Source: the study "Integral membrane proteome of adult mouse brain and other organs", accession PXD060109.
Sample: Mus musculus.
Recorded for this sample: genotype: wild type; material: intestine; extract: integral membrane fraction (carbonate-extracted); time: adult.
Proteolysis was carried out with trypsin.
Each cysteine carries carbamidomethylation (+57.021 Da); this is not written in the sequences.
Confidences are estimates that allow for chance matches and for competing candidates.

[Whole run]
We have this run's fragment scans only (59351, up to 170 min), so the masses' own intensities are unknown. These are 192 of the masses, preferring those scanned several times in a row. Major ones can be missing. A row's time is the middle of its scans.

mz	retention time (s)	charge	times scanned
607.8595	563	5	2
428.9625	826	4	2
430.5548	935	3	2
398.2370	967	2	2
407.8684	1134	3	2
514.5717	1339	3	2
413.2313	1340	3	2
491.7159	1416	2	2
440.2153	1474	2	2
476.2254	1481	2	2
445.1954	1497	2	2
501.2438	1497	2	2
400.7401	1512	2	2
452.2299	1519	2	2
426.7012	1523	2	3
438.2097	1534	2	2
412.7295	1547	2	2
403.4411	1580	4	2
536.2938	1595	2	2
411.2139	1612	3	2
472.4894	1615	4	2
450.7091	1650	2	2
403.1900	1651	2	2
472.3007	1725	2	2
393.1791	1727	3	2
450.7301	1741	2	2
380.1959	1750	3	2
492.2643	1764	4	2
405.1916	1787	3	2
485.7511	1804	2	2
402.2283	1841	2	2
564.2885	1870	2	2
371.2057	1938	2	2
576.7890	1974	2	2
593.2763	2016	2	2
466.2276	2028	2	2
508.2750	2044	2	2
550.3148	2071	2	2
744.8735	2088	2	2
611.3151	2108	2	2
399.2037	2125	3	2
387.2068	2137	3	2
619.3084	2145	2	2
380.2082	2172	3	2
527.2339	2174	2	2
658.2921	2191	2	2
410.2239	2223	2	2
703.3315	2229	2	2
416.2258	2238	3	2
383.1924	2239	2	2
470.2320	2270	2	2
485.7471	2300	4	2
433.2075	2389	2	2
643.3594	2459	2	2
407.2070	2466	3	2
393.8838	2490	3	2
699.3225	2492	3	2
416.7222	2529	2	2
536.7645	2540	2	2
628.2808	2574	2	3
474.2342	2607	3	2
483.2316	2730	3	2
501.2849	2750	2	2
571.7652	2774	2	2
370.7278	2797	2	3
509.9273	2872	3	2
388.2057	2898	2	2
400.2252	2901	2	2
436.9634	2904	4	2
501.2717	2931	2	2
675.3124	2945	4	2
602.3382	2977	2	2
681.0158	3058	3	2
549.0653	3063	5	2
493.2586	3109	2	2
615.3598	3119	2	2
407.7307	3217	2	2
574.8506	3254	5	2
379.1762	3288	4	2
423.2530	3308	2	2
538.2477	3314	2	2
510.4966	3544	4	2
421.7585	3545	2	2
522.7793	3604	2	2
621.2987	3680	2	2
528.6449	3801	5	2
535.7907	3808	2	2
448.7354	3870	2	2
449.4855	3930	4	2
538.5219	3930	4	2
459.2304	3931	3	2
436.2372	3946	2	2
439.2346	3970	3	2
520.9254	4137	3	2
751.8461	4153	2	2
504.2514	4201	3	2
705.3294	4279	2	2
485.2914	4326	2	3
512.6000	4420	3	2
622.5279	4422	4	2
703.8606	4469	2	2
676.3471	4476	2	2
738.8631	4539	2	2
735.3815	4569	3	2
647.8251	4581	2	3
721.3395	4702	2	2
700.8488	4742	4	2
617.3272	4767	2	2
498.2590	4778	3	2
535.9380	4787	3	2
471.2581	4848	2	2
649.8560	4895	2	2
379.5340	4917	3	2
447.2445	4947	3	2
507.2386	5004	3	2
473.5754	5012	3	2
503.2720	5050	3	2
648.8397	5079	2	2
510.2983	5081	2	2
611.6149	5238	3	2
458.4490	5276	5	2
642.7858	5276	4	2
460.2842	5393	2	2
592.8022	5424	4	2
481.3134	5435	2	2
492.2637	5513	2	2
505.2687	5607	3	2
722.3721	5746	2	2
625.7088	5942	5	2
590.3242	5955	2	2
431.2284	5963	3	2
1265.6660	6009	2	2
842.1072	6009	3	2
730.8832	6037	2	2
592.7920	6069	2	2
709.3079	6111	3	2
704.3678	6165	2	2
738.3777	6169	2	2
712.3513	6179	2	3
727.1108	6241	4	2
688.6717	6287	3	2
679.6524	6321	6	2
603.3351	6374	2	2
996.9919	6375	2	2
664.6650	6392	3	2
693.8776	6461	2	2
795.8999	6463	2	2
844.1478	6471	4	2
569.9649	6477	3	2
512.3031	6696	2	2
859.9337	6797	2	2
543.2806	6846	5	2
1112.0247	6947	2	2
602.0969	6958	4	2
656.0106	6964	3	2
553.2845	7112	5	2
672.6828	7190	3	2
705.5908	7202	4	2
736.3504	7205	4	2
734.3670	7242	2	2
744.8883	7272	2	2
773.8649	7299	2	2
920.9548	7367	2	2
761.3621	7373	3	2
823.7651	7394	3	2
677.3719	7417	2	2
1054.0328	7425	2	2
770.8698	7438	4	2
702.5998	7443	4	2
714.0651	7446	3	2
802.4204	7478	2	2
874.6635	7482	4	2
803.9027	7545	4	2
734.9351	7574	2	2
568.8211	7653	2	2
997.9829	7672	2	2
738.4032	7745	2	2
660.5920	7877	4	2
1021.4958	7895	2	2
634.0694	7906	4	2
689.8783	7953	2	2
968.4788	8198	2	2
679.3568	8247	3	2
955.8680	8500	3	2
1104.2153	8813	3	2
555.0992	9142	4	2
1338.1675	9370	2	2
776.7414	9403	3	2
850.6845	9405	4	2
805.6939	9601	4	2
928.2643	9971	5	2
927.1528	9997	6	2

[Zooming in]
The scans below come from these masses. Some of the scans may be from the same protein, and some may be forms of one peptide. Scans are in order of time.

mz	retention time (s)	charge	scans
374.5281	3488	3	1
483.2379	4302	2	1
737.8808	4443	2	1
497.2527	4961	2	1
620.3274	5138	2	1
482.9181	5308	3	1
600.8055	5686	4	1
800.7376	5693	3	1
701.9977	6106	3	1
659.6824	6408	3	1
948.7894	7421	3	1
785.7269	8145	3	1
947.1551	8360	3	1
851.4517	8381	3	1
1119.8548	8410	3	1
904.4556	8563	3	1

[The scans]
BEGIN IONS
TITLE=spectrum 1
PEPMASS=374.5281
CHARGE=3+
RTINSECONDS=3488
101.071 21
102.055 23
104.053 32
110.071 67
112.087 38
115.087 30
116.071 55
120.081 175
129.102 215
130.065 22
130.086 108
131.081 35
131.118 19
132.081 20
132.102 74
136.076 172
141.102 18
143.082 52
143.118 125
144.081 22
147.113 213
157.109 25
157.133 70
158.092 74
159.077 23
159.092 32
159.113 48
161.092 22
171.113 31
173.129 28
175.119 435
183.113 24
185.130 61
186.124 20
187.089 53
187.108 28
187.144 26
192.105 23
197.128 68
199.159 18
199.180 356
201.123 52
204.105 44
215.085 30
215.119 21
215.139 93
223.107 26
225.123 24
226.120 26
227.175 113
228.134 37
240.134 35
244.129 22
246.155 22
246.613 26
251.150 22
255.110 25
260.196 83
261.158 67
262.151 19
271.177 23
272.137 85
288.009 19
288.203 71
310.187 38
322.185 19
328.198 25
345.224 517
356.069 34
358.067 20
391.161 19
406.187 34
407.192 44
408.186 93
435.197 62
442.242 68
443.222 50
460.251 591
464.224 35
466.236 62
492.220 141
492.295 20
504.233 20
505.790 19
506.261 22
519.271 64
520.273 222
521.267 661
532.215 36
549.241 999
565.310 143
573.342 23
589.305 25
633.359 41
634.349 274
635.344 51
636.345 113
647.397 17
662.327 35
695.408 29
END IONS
Match: RDYGGIDGLR
Chance of being right: 0.99
Could also be: none found
Peak identities:
mz,ion
112.087,R-NH3 immonium
136.076,Y immonium
157.109,y(1)-H2O
158.092,y(1)-NH3
175.119,y(1)
228.134,internal-GGI
246.613,b(4) 2+
255.110,b(2)-NH3
271.177,y(2)-NH3
272.137,b(2)
288.203,y(2)
328.198,y(3)-NH3
345.224,y(3)
435.197,b(3)
442.242,y(4)-H2O
443.222,y(4)-NH3
460.251,y(4)
464.224,a(4)
492.220,b(4)
532.215,b(5)-NH3
549.241,b(5)
573.342,y(5)
662.327,b(6)

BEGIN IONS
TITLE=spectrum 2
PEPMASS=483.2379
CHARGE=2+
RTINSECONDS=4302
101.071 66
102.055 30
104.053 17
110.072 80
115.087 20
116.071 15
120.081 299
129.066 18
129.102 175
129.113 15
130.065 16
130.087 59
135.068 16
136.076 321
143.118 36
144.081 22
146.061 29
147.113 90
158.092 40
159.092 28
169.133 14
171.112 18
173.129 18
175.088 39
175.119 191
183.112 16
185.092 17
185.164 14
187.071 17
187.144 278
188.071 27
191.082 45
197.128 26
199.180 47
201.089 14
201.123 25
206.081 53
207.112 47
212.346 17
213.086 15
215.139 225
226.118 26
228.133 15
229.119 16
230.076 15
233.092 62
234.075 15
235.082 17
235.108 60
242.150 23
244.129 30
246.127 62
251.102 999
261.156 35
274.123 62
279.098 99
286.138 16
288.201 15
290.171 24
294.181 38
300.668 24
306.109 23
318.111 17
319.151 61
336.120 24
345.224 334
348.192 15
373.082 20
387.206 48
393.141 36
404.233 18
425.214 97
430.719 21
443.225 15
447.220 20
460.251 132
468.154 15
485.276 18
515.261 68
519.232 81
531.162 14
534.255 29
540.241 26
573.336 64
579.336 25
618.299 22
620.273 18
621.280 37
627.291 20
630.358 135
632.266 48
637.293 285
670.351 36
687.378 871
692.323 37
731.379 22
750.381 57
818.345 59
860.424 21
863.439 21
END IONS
Compared with scan 1, the neutral mass is about 156.10 Da lighter. Shared peaks include that scan's y(1), y(2), y(3), y(4) and y(5). Shifted by that mass: that scan's b(3) to 279.098 (b(2) here), b(4) to 336.120 (b(3) here), b(5) to 393.141 (b(4) here).
Match: DYGGIDGLR
Chance of being right: 0.99
Could also be: none found
Peak identities:
mz,ion
129.113,R immonium
136.076,Y immonium
143.118,internal-GI-CO
158.092,y(1)-NH3
171.112,internal-GI
175.119,y(1)
201.123,internal-ID-CO
228.133,internal-GGI
229.119,internal-ID
251.102,a(2)
279.098,b(2)
286.138,internal-GID
288.201,y(2)
318.111,b(3)-H2O
336.120,b(3)
345.224,y(3)
393.141,b(4)
443.225,y(4)-NH3
460.251,y(4)
573.336,y(5)
630.358,y(6)
670.351,y(7)-NH3
687.378,y(7)

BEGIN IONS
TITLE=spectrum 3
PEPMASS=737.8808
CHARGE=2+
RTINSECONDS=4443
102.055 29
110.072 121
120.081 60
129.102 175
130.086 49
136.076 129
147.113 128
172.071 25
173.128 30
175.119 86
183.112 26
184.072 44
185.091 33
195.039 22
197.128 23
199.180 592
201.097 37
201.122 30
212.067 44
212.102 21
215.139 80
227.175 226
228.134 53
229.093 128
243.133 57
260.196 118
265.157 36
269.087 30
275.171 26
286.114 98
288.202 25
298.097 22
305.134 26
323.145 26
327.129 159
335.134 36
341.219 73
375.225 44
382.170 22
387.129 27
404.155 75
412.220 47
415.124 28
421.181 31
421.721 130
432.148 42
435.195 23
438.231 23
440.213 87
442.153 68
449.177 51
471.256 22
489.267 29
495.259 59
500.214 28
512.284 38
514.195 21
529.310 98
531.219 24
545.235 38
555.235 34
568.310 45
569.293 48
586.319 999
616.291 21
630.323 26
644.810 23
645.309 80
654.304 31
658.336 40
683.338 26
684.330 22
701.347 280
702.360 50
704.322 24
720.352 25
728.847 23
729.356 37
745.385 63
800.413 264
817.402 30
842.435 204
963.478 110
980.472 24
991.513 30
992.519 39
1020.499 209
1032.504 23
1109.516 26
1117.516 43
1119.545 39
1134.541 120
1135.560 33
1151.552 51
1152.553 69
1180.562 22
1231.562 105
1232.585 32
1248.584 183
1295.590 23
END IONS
Match: IINNGYVDPNDIK
Chance of being right: 0.99
Could also be: none found
Peak identities:
mz,ion
129.102,y(1)-H2O
130.086,y(1)-NH3
136.076,Y immonium
147.113,y(1)
172.071,internal-NG
199.180,a(2)
201.097,internal-NN-CO
212.102,internal-PN
227.175,b(2)
228.134,internal-IN
229.093,internal-NN
260.196,y(2)
286.114,internal-NNG
327.129,internal-DPN
335.134,internal-NGY
341.219,b(3)
375.225,y(3)
438.231,b(4)-NH3
440.213,internal-PNDI
449.177,internal-NNGY
471.256,y(4)-H2O
489.267,y(4)
495.259,b(5)-NH3
512.284,b(5)
568.310,y(5)-H2O
569.293,y(5)-NH3
586.319,y(5)
683.338,y(6)-H2O
701.347,y(6)
800.413,y(7)
963.478,y(8)
1020.499,y(9)
1117.516,y(10)-NH3
1134.541,y(10)
1231.562,y(11)-NH3
1248.584,y(11)

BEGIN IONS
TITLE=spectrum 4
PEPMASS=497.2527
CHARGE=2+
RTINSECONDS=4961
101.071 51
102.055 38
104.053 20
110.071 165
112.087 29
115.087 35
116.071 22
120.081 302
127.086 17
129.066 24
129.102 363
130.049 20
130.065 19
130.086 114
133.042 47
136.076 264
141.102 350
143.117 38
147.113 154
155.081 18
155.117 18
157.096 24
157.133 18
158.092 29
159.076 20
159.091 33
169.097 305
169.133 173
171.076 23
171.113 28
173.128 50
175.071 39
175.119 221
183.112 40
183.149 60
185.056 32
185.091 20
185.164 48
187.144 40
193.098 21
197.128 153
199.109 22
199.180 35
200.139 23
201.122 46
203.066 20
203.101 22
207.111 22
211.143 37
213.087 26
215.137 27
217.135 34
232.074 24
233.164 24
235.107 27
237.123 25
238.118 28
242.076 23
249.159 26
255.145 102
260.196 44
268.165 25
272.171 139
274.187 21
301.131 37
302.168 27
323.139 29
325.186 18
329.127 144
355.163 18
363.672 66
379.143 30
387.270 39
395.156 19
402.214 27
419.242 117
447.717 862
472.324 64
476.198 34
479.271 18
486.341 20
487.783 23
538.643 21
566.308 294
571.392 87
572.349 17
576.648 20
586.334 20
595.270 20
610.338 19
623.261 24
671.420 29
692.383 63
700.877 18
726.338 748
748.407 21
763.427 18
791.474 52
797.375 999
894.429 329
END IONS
Match: VPACFFPR
Chance of being right: 0.99
Could also be: none found
Peak identities:
mz,ion
112.087,R-NH3 immonium
120.081,F immonium
133.042,C(cam) immonium
141.102,internal-PA-CO
158.092,y(1)-NH3
169.097,internal-PA
169.133,a(2)
175.119,y(1)
197.128,b(2)
232.074,internal-AC
255.145,y(2)-NH3
268.165,b(3)
272.171,y(2)
329.127,internal-PAC
355.163,y(5)-NH3 2+
363.672,y(5) 2+
379.143,internal-ACF
402.214,y(3)-NH3
419.242,y(3)
447.717,y(7) 2+
476.198,internal-PACF
566.308,y(4)
623.261,internal-PACFF
726.338,y(5)
797.375,y(6)
894.429,y(7)

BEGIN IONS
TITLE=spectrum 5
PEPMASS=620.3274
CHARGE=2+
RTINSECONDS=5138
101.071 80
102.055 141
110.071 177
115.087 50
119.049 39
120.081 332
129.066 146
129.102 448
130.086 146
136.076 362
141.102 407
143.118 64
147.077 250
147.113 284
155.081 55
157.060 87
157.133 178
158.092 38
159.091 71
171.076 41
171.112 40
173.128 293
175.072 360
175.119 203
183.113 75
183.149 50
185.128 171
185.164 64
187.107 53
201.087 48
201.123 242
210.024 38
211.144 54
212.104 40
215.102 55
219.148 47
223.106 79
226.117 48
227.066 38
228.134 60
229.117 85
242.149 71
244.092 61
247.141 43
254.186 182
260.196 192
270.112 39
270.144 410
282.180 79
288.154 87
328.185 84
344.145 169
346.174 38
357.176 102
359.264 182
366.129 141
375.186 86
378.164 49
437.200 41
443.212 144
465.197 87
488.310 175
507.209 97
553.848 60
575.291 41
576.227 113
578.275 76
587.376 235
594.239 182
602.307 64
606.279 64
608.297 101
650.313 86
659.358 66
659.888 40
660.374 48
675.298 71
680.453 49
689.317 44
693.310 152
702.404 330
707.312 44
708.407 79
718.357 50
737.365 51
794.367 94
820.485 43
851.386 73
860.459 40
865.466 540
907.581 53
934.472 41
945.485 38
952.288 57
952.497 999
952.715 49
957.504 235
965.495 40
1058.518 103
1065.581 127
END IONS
Match: SSLSYDVEVIK
Chance of being right: 0.99
Could also be: none found
Peak identities:
mz,ion
102.055,E immonium
129.102,y(1)-H2O
130.086,y(1)-NH3
136.076,Y immonium
147.077,a(2)
147.113,y(1)
157.060,b(2)-H2O
175.072,b(2)
260.196,y(2)
270.144,b(3)-H2O
288.154,b(3)
328.185,internal-VEV
344.145,internal-DVE
357.176,b(4)-H2O
359.264,y(3)
366.129,internal-SYD
375.186,b(4)
378.164,internal-YDV
443.212,internal-DVEV
465.197,internal-SYDV
488.310,y(4)
507.209,internal-YDVE
587.376,y(5)
702.404,y(6)
865.466,y(7)
952.497,y(8)
1065.581,y(9)

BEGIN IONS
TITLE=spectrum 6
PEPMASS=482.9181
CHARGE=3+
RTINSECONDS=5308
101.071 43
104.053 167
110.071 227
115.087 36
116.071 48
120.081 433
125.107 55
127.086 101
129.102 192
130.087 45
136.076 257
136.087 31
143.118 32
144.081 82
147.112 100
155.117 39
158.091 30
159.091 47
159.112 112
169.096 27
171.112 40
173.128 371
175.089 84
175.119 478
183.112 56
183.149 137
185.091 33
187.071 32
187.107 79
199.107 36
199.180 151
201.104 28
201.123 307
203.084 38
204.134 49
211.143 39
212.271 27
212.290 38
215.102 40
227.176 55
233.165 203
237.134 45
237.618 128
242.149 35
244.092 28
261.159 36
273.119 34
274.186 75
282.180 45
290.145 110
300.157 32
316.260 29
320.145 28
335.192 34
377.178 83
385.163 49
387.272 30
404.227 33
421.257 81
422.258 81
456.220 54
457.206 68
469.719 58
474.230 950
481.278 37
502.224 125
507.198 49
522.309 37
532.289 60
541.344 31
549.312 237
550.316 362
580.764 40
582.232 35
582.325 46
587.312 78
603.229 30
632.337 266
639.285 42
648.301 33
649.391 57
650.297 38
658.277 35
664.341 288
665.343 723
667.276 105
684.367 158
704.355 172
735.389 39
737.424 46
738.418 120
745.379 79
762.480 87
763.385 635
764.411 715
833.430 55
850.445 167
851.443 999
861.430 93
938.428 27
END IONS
Match: KQFIDMPLPSDR
Chance of being right: 0.99
Could also be: none found
Peak identities:
mz,ion
101.071,Q immonium
104.053,M immonium
120.081,b(2)-H2O 2+
158.091,y(1)-NH3
175.119,y(1)
237.618,y(4) 2+
273.119,y(2)-NH3
290.145,y(2)
377.178,y(3)
404.227,b(3)
456.220,y(4)-H2O
457.206,y(4)-NH3
474.230,y(4)
587.312,y(5)
632.337,b(5)
684.367,y(6)
735.389,a(6)
763.385,b(6)
Likely also present: LSVDQFVR, 2+, precursor 482.27. Ions: b(2) 201.123, y(2) 274.186, y(3) 421.257, y(4) 549.312, y(5) 664.341, y(7) 850.445

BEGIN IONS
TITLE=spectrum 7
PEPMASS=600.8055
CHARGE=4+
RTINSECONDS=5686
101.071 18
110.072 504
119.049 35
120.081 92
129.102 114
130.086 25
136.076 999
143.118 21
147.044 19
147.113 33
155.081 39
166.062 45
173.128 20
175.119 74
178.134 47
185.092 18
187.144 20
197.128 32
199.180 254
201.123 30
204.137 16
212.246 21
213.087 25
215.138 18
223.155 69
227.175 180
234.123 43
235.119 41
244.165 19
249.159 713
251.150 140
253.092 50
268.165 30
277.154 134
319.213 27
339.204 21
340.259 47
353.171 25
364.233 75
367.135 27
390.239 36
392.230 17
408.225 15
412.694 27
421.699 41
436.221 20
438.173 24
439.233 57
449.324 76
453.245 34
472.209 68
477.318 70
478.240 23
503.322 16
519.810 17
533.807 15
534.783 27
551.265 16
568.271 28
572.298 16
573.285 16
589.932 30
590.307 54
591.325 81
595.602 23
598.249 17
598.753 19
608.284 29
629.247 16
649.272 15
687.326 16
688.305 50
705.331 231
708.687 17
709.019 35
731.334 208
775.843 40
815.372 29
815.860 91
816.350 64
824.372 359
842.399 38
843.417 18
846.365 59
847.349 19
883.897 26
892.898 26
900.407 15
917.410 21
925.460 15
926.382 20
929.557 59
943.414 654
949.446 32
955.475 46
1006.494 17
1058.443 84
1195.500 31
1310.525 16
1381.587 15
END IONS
Match: YIIILHPGIANHDPDYETYR
Chance of being right: 0.99
Could also be: none found
Peak identities:
mz,ion
110.072,H immonium
136.076,Y immonium
155.081,internal-PG
175.119,y(1)
185.092,internal-DP-CO
199.180,internal-II-CO
213.087,internal-DP
223.155,internal-LH-CO
227.175,internal-II
235.119,internal-HP
249.159,a(2)
251.150,internal-LH
253.092,internal-HD
268.165,internal-PGI
277.154,b(2)
339.204,internal-PGIA
340.259,internal-III
364.233,internal-ILH
367.135,internal-NHD
390.239,b(3)
438.173,internal-ANHD
439.233,y(3)
453.245,internal-PGIAN
472.209,y(7) 2+
477.318,internal-IILH
503.322,b(4)
568.271,y(4)
590.307,internal-PGIANH
595.602,y(15) 3+
598.249,y(9) 2+
598.753,y(9) 2+ 13C
708.687,y(18) 3+
709.019,y(18) 3+ 13C
731.334,y(5)
775.843,y(13) 2+
815.372,y(14)-H2O 2+
815.860,y(14)-NH3 2+
824.372,y(14) 2+
846.365,y(6)
883.897,y(15)-H2O 2+
892.898,y(15) 2+
926.382,y(7)-NH3
943.414,y(7)
949.446,y(16) 2+
1058.443,y(8)
1195.500,y(9)

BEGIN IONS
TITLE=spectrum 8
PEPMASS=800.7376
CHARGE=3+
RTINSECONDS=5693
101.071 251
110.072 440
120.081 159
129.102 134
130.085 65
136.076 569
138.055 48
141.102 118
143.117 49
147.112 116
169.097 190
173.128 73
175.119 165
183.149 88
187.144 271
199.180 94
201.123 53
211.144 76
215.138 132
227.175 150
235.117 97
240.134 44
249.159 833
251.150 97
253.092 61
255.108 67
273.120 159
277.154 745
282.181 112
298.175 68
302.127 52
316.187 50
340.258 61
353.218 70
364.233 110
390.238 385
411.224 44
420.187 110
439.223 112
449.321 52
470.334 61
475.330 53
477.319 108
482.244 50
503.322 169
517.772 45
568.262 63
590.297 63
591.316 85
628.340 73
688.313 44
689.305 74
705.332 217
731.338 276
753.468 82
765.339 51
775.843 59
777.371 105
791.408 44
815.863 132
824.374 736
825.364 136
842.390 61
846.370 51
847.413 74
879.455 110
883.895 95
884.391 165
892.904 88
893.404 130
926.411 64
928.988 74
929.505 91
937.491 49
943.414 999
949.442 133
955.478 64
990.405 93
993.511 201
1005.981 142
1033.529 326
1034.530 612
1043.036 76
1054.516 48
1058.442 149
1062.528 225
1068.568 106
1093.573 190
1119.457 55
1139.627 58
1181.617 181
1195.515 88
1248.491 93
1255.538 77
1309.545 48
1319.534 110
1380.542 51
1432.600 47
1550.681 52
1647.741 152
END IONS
The same neutral mass as scan 7, at another charge and at about the same time. Shared peaks include that scan's y(5), y(6), y(7), y(8), y(13) 2+, y(14) 2+, y(15) 2+ and y(16) 2+.
Match: YIIILHPGIANHDPDYETYR
Chance of being right: 0.99
Could also be: none found
Peak identities:
mz,ion
110.072,H immonium
136.076,Y immonium
175.119,y(1)
199.180,internal-II-CO
227.175,internal-II
235.117,internal-HP
249.159,a(2)
251.150,internal-LH
253.092,internal-HD
277.154,b(2)
340.258,internal-III
364.233,internal-ILH
390.238,b(3)
439.223,y(3)
475.330,a(4)
477.319,internal-IILH
503.322,b(4)
731.338,y(5)
753.468,b(6)
775.843,y(13) 2+
815.863,y(14)-NH3 2+
824.374,y(14) 2+
846.370,y(6)
883.895,y(15)-H2O 2+
884.391,y(15)-NH3 2+
892.904,y(15) 2+
893.404,y(15) 2+ 13C
943.414,y(7)
949.442,y(16) 2+
1005.981,y(17) 2+
1058.442,y(8)
1062.528,y(18) 2+
1309.545,y(10)
1550.681,y(13)
1647.741,y(14)

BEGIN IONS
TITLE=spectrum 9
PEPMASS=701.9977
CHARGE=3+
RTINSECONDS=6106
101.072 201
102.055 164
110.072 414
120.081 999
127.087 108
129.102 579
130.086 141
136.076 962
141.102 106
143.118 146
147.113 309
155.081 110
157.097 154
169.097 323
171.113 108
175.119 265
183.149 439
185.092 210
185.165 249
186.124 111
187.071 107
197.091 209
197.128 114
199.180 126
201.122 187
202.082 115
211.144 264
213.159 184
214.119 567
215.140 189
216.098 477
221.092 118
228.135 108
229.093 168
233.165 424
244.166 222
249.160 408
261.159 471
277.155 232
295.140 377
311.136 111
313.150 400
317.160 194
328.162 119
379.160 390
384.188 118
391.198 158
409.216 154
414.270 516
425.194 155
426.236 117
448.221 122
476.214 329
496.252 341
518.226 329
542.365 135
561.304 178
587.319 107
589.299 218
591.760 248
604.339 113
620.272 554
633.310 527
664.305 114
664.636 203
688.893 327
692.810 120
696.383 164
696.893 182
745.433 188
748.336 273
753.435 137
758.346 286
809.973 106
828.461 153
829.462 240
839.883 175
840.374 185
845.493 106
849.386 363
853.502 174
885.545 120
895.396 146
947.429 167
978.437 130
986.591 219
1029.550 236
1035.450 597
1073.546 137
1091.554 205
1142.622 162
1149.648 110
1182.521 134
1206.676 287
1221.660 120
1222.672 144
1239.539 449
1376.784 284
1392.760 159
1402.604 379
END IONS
Match: LPSQYIYGFGETDHSSFR
Chance of being right: 0.99
Could also be: none found
Peak identities:
mz,ion
101.072,Q immonium
102.055,E immonium
110.072,H immonium
120.081,F immonium
136.076,Y immonium
175.119,y(1)
183.149,a(2)
211.144,b(2)
295.140,internal-PSQ-H2O
313.150,internal-PSQ
317.160,y(5) 2+
379.160,internal-SQY
409.216,y(3)
425.194,y(7) 2+
426.236,b(4)
476.214,internal-PSQY
496.252,y(4)
518.226,y(9) 2+
561.304,a(5)
589.299,b(5)
591.760,y(10) 2+
620.272,y(11) 2+
633.310,y(5)
664.305,y(17) 3+
664.636,y(17) 3+ 13C
748.336,y(6)
758.346,y(13) 2+
839.883,y(14) 2+
849.386,y(7)
895.396,y(15)-NH3 2+
947.429,y(16) 2+
978.437,y(8)
1035.450,y(9)
1182.521,y(10)
1239.539,y(11)
1402.604,y(12)

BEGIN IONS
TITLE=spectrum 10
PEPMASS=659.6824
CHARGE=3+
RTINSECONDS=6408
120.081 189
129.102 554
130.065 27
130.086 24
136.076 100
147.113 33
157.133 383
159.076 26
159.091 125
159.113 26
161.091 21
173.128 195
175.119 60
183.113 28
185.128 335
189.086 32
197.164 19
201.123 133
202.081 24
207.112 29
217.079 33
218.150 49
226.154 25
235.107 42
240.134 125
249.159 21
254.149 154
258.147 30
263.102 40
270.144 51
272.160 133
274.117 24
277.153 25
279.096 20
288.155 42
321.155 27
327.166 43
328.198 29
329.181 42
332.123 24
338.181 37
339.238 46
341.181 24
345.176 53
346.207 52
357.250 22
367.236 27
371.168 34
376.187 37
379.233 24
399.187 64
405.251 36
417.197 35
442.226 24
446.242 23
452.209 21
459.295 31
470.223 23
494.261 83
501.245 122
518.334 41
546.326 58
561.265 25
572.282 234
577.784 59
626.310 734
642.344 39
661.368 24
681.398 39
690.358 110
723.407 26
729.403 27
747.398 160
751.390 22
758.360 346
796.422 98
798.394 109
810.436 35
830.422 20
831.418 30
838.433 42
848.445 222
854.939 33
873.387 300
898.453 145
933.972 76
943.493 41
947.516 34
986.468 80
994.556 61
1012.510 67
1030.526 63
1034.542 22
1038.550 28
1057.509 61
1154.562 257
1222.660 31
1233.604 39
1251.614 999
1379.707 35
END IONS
Match: KYILYDFSVTSNSLQAK
Chance of being right: 0.99
Could also be: none found
Peak identities:
mz,ion
120.081,F immonium
129.102,y(1)-H2O
130.086,y(1)-NH3
136.076,Y immonium
147.113,y(1)
201.123,y(2)-NH3
218.150,y(2)
328.198,y(3)-H2O
329.181,y(3)-NH3
346.207,y(3)
405.251,b(3)
459.295,y(4)
518.334,b(4)
546.326,y(5)
681.398,b(5)
747.398,y(7)
796.422,b(6)
831.418,y(8)-NH3
848.445,y(8)
943.493,b(7)
947.516,y(9)
1012.510,b(8)-H2O
1030.526,b(8)
1034.542,y(10)
Likely also present: LASLSEKPPAIDWAYYR, 3+, precursor 660.68. Ions: y(1) 175.119, b(2) 185.128, b(3) 272.160, y(2) 338.181, y(3) 501.245, y(4) 572.282, y(5) 758.360, y(6) 873.387, y(7) 986.468, b(10) 994.556, y(8) 1057.509, y(9) 1154.562, b(12) 1222.660, y(10) 1251.614, y(11) 1379.707

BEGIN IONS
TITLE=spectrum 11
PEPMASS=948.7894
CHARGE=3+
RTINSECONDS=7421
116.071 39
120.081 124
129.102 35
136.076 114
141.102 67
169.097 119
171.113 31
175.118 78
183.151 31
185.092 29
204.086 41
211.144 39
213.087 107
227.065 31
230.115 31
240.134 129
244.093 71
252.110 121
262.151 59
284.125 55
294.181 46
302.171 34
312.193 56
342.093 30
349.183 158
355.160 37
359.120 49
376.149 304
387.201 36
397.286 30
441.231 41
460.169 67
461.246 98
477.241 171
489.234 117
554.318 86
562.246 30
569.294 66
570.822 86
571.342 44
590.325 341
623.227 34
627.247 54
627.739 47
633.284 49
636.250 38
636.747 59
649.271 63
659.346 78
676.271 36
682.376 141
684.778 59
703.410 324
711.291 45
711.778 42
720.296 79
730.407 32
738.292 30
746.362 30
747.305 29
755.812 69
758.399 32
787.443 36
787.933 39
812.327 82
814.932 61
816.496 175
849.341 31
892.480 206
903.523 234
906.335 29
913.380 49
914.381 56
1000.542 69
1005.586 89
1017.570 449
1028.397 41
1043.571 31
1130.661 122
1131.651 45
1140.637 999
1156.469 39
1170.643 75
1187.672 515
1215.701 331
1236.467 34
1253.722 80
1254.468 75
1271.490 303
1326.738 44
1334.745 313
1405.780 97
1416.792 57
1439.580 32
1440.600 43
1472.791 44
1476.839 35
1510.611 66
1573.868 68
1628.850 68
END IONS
Match: NHNGPEYTDQDPAAFGLNSLLLQSSR
Chance of being right: 0.99
Could also be: none found
Peak identities:
mz,ion
120.081,F immonium
136.076,Y immonium
141.102,internal-PA-CO
169.097,internal-PA
171.113,internal-GL
175.118,y(1)
185.092,internal-DP-CO
213.087,internal-DP
230.115,y(4)-H2O 2+
240.134,internal-PAA
244.093,internal-DQ
252.110,b(2)
262.151,y(2)
284.125,internal-GPE
349.183,y(3)
355.160,internal-DPAA
359.120,internal-DQD
387.201,internal-PAAF
460.169,internal-TDQD
477.241,y(4)
590.325,y(5)
627.247,b(11)-H2O 2+
627.739,b(11)-NH3 2+
636.250,b(11) 2+
636.747,b(11) 2+ 13C
649.271,b(6)
676.271,b(12)-NH3 2+
684.778,b(12) 2+
703.410,y(6)
711.291,b(13)-H2O 2+
711.778,b(13)-NH3 2+
720.296,b(13) 2+
730.407,y(14)-NH3 2+
747.305,b(14)-NH3 2+
755.812,b(14) 2+
787.443,y(15) 2+
812.327,b(7)
816.496,y(7)
849.341,b(16)-NH3 2+
903.523,y(8)
913.380,b(8)
914.381,b(8) 13C
1000.542,y(9)-NH3
1017.570,y(9)
1028.397,b(9)
1130.661,y(10)
1156.469,b(10)
1170.643,y(11)-NH3
1187.672,y(11)
1254.468,b(11)-NH3
1271.490,b(11)
1334.745,y(12)
1405.780,y(13)
1439.580,b(13)
1510.611,b(14)
1573.868,y(15)

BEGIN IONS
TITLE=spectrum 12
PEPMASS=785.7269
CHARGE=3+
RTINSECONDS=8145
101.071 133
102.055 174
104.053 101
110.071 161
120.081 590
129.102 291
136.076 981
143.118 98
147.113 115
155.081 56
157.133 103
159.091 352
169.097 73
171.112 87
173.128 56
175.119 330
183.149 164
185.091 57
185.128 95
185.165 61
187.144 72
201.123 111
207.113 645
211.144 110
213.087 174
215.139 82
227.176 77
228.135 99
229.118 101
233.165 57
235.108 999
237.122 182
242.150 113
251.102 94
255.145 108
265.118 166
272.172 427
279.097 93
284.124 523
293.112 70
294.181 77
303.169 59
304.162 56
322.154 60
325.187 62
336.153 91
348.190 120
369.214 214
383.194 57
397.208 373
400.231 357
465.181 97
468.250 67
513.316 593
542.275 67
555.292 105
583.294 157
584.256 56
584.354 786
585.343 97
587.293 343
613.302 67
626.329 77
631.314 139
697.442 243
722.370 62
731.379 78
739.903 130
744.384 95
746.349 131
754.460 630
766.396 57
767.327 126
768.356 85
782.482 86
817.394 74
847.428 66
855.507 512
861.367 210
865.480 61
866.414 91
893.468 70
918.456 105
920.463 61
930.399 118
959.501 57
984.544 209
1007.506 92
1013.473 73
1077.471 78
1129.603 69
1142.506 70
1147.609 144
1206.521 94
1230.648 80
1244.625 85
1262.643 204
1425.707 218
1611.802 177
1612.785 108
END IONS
Match: AYIPDAIWYDYETGLAIQPR
Chance of being right: 0.99
Could also be: none found
Peak identities:
mz,ion
101.071,Q immonium
102.055,E immonium
136.076,Y immonium
143.118,internal-GL-CO
157.133,internal-AI-CO
159.091,W immonium
171.112,internal-GL
175.119,y(1)
183.149,internal-IP-CO
185.091,internal-PD-CO
185.128,internal-AI
207.113,a(2)
211.144,internal-IP
213.087,internal-PD
235.108,b(2)
242.150,internal-IQ
251.102,internal-YD-CO
255.145,y(2)-NH3
265.118,internal-YE-CO
272.172,y(2)
279.097,internal-YD
284.124,internal-PDA
293.112,internal-YE
348.190,b(3)
369.214,y(7)-NH3 2+
397.208,internal-IPDA
400.231,y(3)
465.181,internal-WYD
513.316,y(4)
583.294,internal-PDAIW
584.354,y(5)
613.302,b(6)-H2O
631.314,b(6)
697.442,y(6)
744.384,b(7)
746.349,internal-PDAIWY
754.460,y(7)
855.507,y(8)
984.544,y(9)
1129.603,y(10)-H2O
1147.609,y(10)
1244.625,y(11)-H2O
1262.643,y(11)
1425.707,y(12)
1611.802,y(13)

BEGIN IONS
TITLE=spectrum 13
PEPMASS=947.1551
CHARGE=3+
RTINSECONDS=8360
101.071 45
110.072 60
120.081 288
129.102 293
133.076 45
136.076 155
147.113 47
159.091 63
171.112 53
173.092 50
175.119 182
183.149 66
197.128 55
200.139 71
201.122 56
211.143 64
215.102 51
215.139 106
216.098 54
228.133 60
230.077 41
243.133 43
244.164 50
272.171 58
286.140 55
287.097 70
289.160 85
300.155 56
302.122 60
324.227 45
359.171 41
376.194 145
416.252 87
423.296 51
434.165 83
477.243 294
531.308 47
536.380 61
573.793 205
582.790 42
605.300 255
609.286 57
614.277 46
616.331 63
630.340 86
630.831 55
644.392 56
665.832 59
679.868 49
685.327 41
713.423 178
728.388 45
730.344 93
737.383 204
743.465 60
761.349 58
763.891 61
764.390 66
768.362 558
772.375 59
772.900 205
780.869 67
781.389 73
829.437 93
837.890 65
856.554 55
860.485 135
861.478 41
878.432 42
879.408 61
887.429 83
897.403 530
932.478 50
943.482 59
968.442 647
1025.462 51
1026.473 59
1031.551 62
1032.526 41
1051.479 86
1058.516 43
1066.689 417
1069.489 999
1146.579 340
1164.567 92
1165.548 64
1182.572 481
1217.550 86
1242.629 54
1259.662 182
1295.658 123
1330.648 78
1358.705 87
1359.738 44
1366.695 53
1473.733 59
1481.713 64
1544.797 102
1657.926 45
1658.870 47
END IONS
Match: KLSSPSLFGNDIVDALLTAEYQTSNR
Chance of being right: 0.99
Could also be: none found
Peak identities:
mz,ion
101.071,Q immonium
120.081,F immonium
136.076,Y immonium
173.092,internal-TA
175.119,y(1)
197.128,internal-LT-H2O
201.122,internal-LS
215.102,internal-VD
215.139,internal-LT
230.077,internal-ND
286.140,internal-VDA
287.097,internal-GND
289.160,y(2)
300.155,internal-DAL
359.171,y(3)-NH3
376.194,y(3)
416.252,b(4)
434.165,internal-FGND
477.243,y(4)
573.793,b(11) 2+
582.790,y(10)-H2O 2+
605.300,y(5)
630.340,b(12) 2+
679.868,b(13) 2+
713.423,b(7)
737.383,b(14) 2+
763.891,b(15)-H2O 2+
764.390,b(15)-NH3 2+
768.362,y(6)
772.900,b(15) 2+
829.437,b(16) 2+
860.485,b(8)
897.403,y(7)
968.442,y(8)
1031.551,b(10)
1051.479,y(9)-H2O
1069.489,y(9)
1146.579,b(11)
1164.567,y(10)-H2O
1165.548,y(10)-NH3
1182.572,y(10)
1242.629,b(12)-NH3
1259.662,b(12)
1295.658,y(11)
1366.695,y(12)
1481.713,y(13)
1544.797,b(15)

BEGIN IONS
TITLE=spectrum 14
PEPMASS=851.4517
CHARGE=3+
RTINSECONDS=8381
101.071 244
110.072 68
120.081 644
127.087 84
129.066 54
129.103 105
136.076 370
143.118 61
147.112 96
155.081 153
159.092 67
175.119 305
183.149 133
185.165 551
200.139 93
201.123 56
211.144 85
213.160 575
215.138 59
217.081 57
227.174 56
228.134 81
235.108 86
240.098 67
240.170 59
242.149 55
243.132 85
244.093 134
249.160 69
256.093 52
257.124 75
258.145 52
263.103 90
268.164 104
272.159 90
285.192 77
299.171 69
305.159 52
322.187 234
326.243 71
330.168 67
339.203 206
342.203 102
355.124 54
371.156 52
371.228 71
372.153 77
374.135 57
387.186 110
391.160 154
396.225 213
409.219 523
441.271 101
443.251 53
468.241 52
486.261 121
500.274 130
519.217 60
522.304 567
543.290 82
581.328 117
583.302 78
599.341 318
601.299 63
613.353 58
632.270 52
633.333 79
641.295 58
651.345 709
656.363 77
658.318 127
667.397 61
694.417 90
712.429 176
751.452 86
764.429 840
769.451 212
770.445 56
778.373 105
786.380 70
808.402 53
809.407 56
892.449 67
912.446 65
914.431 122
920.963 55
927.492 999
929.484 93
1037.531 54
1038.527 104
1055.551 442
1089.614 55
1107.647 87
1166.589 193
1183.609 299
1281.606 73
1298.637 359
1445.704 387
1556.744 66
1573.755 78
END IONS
Match: VLLDTGIGPLQFDQQYLELSFR
Chance of being right: 0.99
Could also be: none found
Peak identities:
mz,ion
101.071,Q immonium
120.081,F immonium
127.087,internal-GP-CO
136.076,Y immonium
155.081,internal-GP
175.119,y(1)
183.149,internal-PL-CO
185.165,a(2)
201.123,internal-LS
211.144,internal-PL
213.160,b(2)
215.138,internal-LE-CO
217.081,internal-DT
227.174,internal-LL
228.134,internal-GIG
235.108,internal-SF
242.149,internal-LQ
243.132,internal-LE
244.093,internal-DQ
257.124,internal-QQ
263.103,internal-FD
268.164,internal-IGP
272.159,internal-TGI
305.159,y(2)-NH3
322.187,y(2)
326.243,b(3)
330.168,internal-LDT
339.203,internal-PLQ
342.203,internal-LLD
372.153,internal-DQQ
387.186,internal-LDTG
391.160,internal-QFD
396.225,internal-GPLQ
409.219,y(3)
441.271,b(4)
443.251,internal-LLDT
519.217,internal-QFDQ
522.304,y(4)
581.328,b(6)-H2O
583.302,y(9)-H2O 2+
599.341,b(6)
601.299,internal-PLQFD
633.333,y(5)-H2O
651.345,y(5)
694.417,b(7)-H2O
712.429,b(7)
764.429,y(6)
769.451,b(8)
778.373,y(12)-H2O 2+
892.449,y(14) 2+
912.446,y(15)-NH3 2+
920.963,y(15) 2+
927.492,y(7)
1037.531,y(8)-H2O
1038.527,y(8)-NH3
1055.551,y(8)
1107.647,b(11)
1166.589,y(9)-NH3
1183.609,y(9)
1281.606,y(10)-NH3
1298.637,y(10)
1445.704,y(11)
1556.744,y(12)-NH3
1573.755,y(12)

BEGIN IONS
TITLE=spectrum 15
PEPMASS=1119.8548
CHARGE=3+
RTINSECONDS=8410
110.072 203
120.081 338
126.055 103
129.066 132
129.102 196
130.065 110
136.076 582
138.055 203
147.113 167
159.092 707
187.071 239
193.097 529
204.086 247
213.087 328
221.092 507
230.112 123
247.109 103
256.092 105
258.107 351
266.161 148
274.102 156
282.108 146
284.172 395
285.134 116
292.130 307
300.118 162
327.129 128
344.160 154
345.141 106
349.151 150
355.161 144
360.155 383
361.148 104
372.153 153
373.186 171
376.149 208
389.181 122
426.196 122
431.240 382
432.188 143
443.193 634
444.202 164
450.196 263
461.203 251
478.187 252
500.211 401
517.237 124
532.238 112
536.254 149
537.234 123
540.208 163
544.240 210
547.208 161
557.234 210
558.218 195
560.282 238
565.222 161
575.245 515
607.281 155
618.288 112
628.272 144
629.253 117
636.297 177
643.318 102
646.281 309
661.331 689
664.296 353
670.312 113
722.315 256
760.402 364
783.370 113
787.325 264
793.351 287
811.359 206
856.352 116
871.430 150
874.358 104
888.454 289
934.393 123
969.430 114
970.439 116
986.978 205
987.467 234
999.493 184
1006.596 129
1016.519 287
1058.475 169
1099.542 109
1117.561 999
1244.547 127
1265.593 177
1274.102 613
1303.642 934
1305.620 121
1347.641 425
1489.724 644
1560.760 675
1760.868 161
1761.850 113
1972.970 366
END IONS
Match: GYAGESVFPDFTNPDSIAWWTQQVTEFHK
Chance of being right: 0.99
Could also be: none found
Peak identities:
mz,ion
110.072,H immonium
120.081,F immonium
129.066,internal-AG
129.102,y(1)-H2O
136.076,Y immonium
147.113,y(1)
159.092,W immonium
187.071,internal-GE
193.097,a(2)
213.087,internal-PD
221.092,b(2)
230.112,internal-TQ
256.092,internal-GES-H2O
258.107,internal-AGE
266.161,y(2)-H2O
274.102,internal-GES
282.108,internal-PDS-H2O
284.172,y(2)
285.134,internal-FH
292.130,b(3)
300.118,internal-PDS
327.129,internal-NPD
345.141,internal-AGES
349.151,b(4)
360.155,internal-FPD
431.240,y(3)
444.202,internal-AWW
450.196,a(5)
461.203,internal-PDFT
478.187,b(5)
537.234,a(6)
547.208,b(6)-H2O
560.282,y(4)
565.222,b(6)
575.245,internal-PDFTN
636.297,a(7)
643.318,y(5)-H2O
646.281,b(7)-H2O
661.331,y(5)
664.296,b(7)
760.402,y(6)
783.370,a(8)
793.351,b(8)-H2O
811.359,b(8)
871.430,y(7)-NH3
888.454,y(7)
986.978,y(16) 2+
999.493,y(8)-NH3
1016.519,y(8)
1099.542,y(9)-H2O
1117.561,y(9)
1265.593,y(21)-NH3 2+
1274.102,y(21) 2+
1303.642,y(10)
1347.641,y(22) 2+
1489.724,y(11)
1560.760,y(12)
1760.868,y(14)
1972.970,y(16)

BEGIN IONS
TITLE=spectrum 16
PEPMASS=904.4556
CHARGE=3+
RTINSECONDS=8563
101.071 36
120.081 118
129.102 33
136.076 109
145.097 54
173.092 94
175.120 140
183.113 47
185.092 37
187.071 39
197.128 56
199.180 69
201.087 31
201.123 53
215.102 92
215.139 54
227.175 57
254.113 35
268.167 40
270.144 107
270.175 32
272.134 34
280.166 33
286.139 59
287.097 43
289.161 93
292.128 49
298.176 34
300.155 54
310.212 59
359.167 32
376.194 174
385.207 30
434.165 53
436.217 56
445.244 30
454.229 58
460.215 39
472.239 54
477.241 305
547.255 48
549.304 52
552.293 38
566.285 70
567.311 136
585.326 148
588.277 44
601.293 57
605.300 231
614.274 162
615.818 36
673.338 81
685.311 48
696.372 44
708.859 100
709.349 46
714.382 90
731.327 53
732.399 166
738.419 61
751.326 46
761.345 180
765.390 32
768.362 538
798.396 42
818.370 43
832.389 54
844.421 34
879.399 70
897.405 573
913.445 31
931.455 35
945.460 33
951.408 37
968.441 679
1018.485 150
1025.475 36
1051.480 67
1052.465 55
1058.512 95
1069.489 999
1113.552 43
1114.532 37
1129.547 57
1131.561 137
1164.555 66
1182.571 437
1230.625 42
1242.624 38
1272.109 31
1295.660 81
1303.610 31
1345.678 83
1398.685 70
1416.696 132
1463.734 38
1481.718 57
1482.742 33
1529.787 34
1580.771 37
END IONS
Relative to scan 13, the neutral mass is about 128.10 Da lighter. The peaks in common include that scan's y(5), y(6), y(7), y(8), y(9), y(10), y(11) and y(13). Shifted by that mass: scan 13's b(7) to 585.326 (b(6) here), b(8) to 732.399 (b(7) here), b(11) to 1018.485 (b(10) here), b(12) to 1131.561 (b(11) here), b(15) to 1416.696 (b(14) here).
Match: LSSPSLFGNDIVDALLTAEYQTSNR
Chance of being right: 0.99
Could also be: none found
Peak identities:
mz,ion
101.071,Q immonium
120.081,F immonium
136.076,Y immonium
145.097,internal-TA-CO
173.092,internal-TA
175.120,y(1)
183.113,b(2)-H2O
185.092,internal-SP
187.071,internal-DA
197.128,internal-LT-H2O
199.180,internal-LL-CO
201.087,internal-AE
201.123,b(2)
215.102,internal-VD
215.139,internal-LT
227.175,internal-LL
270.144,b(3)-H2O
272.134,y(2)-NH3
280.166,internal-PSL-H2O
286.139,internal-VDA
287.097,internal-GND
289.161,y(2)
292.128,internal-YQ
298.176,internal-PSL
300.155,internal-DAL
359.167,y(3)-NH3
376.194,y(3)
385.207,b(4)
434.165,internal-FGND
445.244,internal-PSLF
454.229,b(5)-H2O
460.215,y(4)-NH3
472.239,b(5)
477.241,y(4)
567.311,b(6)-H2O
585.326,b(6)
588.277,y(5)-NH3
605.300,y(5)
714.382,b(7)-H2O
732.399,b(7)
751.326,y(6)-NH3
768.362,y(6)
879.399,y(7)-H2O
897.405,y(7)
951.408,y(8)-NH3
968.441,y(8)
1018.485,b(10)
1051.480,y(9)-H2O
1052.465,y(9)-NH3
1069.489,y(9)
1113.552,b(11)-H2O
1114.532,b(11)-NH3
1131.561,b(11)
1164.555,y(10)-H2O
1182.571,y(10)
1230.625,b(12)
1295.660,y(11)
1398.685,b(14)-H2O
1416.696,b(14)
1481.718,y(13)
1529.787,b(15)
1580.771,y(14)

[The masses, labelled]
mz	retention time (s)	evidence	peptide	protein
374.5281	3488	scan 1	RDYGGIDGLR	Mgam2-ps
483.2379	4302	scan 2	DYGGIDGLR	Mgam2-ps
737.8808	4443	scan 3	IINNGYVDPNDIK	Mgam2-ps
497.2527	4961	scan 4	VPACFFPR	Mgam2-ps
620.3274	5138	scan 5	SSLSYDVEVIK	Mgam2-ps
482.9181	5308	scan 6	KQFIDMPLPSDR	Mgam2-ps
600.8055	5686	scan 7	YIIILHPGIANHDPDYETYR	Mgam2-ps
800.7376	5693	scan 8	YIIILHPGIANHDPDYETYR	Mgam2-ps
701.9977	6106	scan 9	LPSQYIYGFGETDHSSFR	Mgam2-ps
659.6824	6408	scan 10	KYILYDFSVTSNSLQAK	Mgam2-ps
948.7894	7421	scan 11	NHNGPEYTDQDPAAFGLNSLLLQSSR	Mgam2-ps
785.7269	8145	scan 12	AYIPDAIWYDYETGLAIQPR	Mgam2-ps
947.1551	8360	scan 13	KLSSPSLFGNDIVDALLTAEYQTSNR	Mgam2-ps
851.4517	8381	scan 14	VLLDTGIGPLQFDQQYLELSFR	Mgam2-ps
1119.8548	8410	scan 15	GYAGESVFPDFTNPDSIAWWTQQVTEFHK	Mgam2-ps
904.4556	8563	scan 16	LSSPSLFGNDIVDALLTAEYQTSNR	Mgam2-ps

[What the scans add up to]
- Scans 1, 2, 3, 4, 5, 6, 7, 8, 9, 10, 11, 12, 13, 14, 15 and 16: 15 peptides of Sucrase-isomaltase, intestinal (Mgam2-ps, A0A571BDS5). These scans cover residues 80-87, 110-135, 165-175, 190-211, 339-348, 401-420, 440-468, 636-661, 730-761, 820-849 and 1089-1106 of its 2379 residues.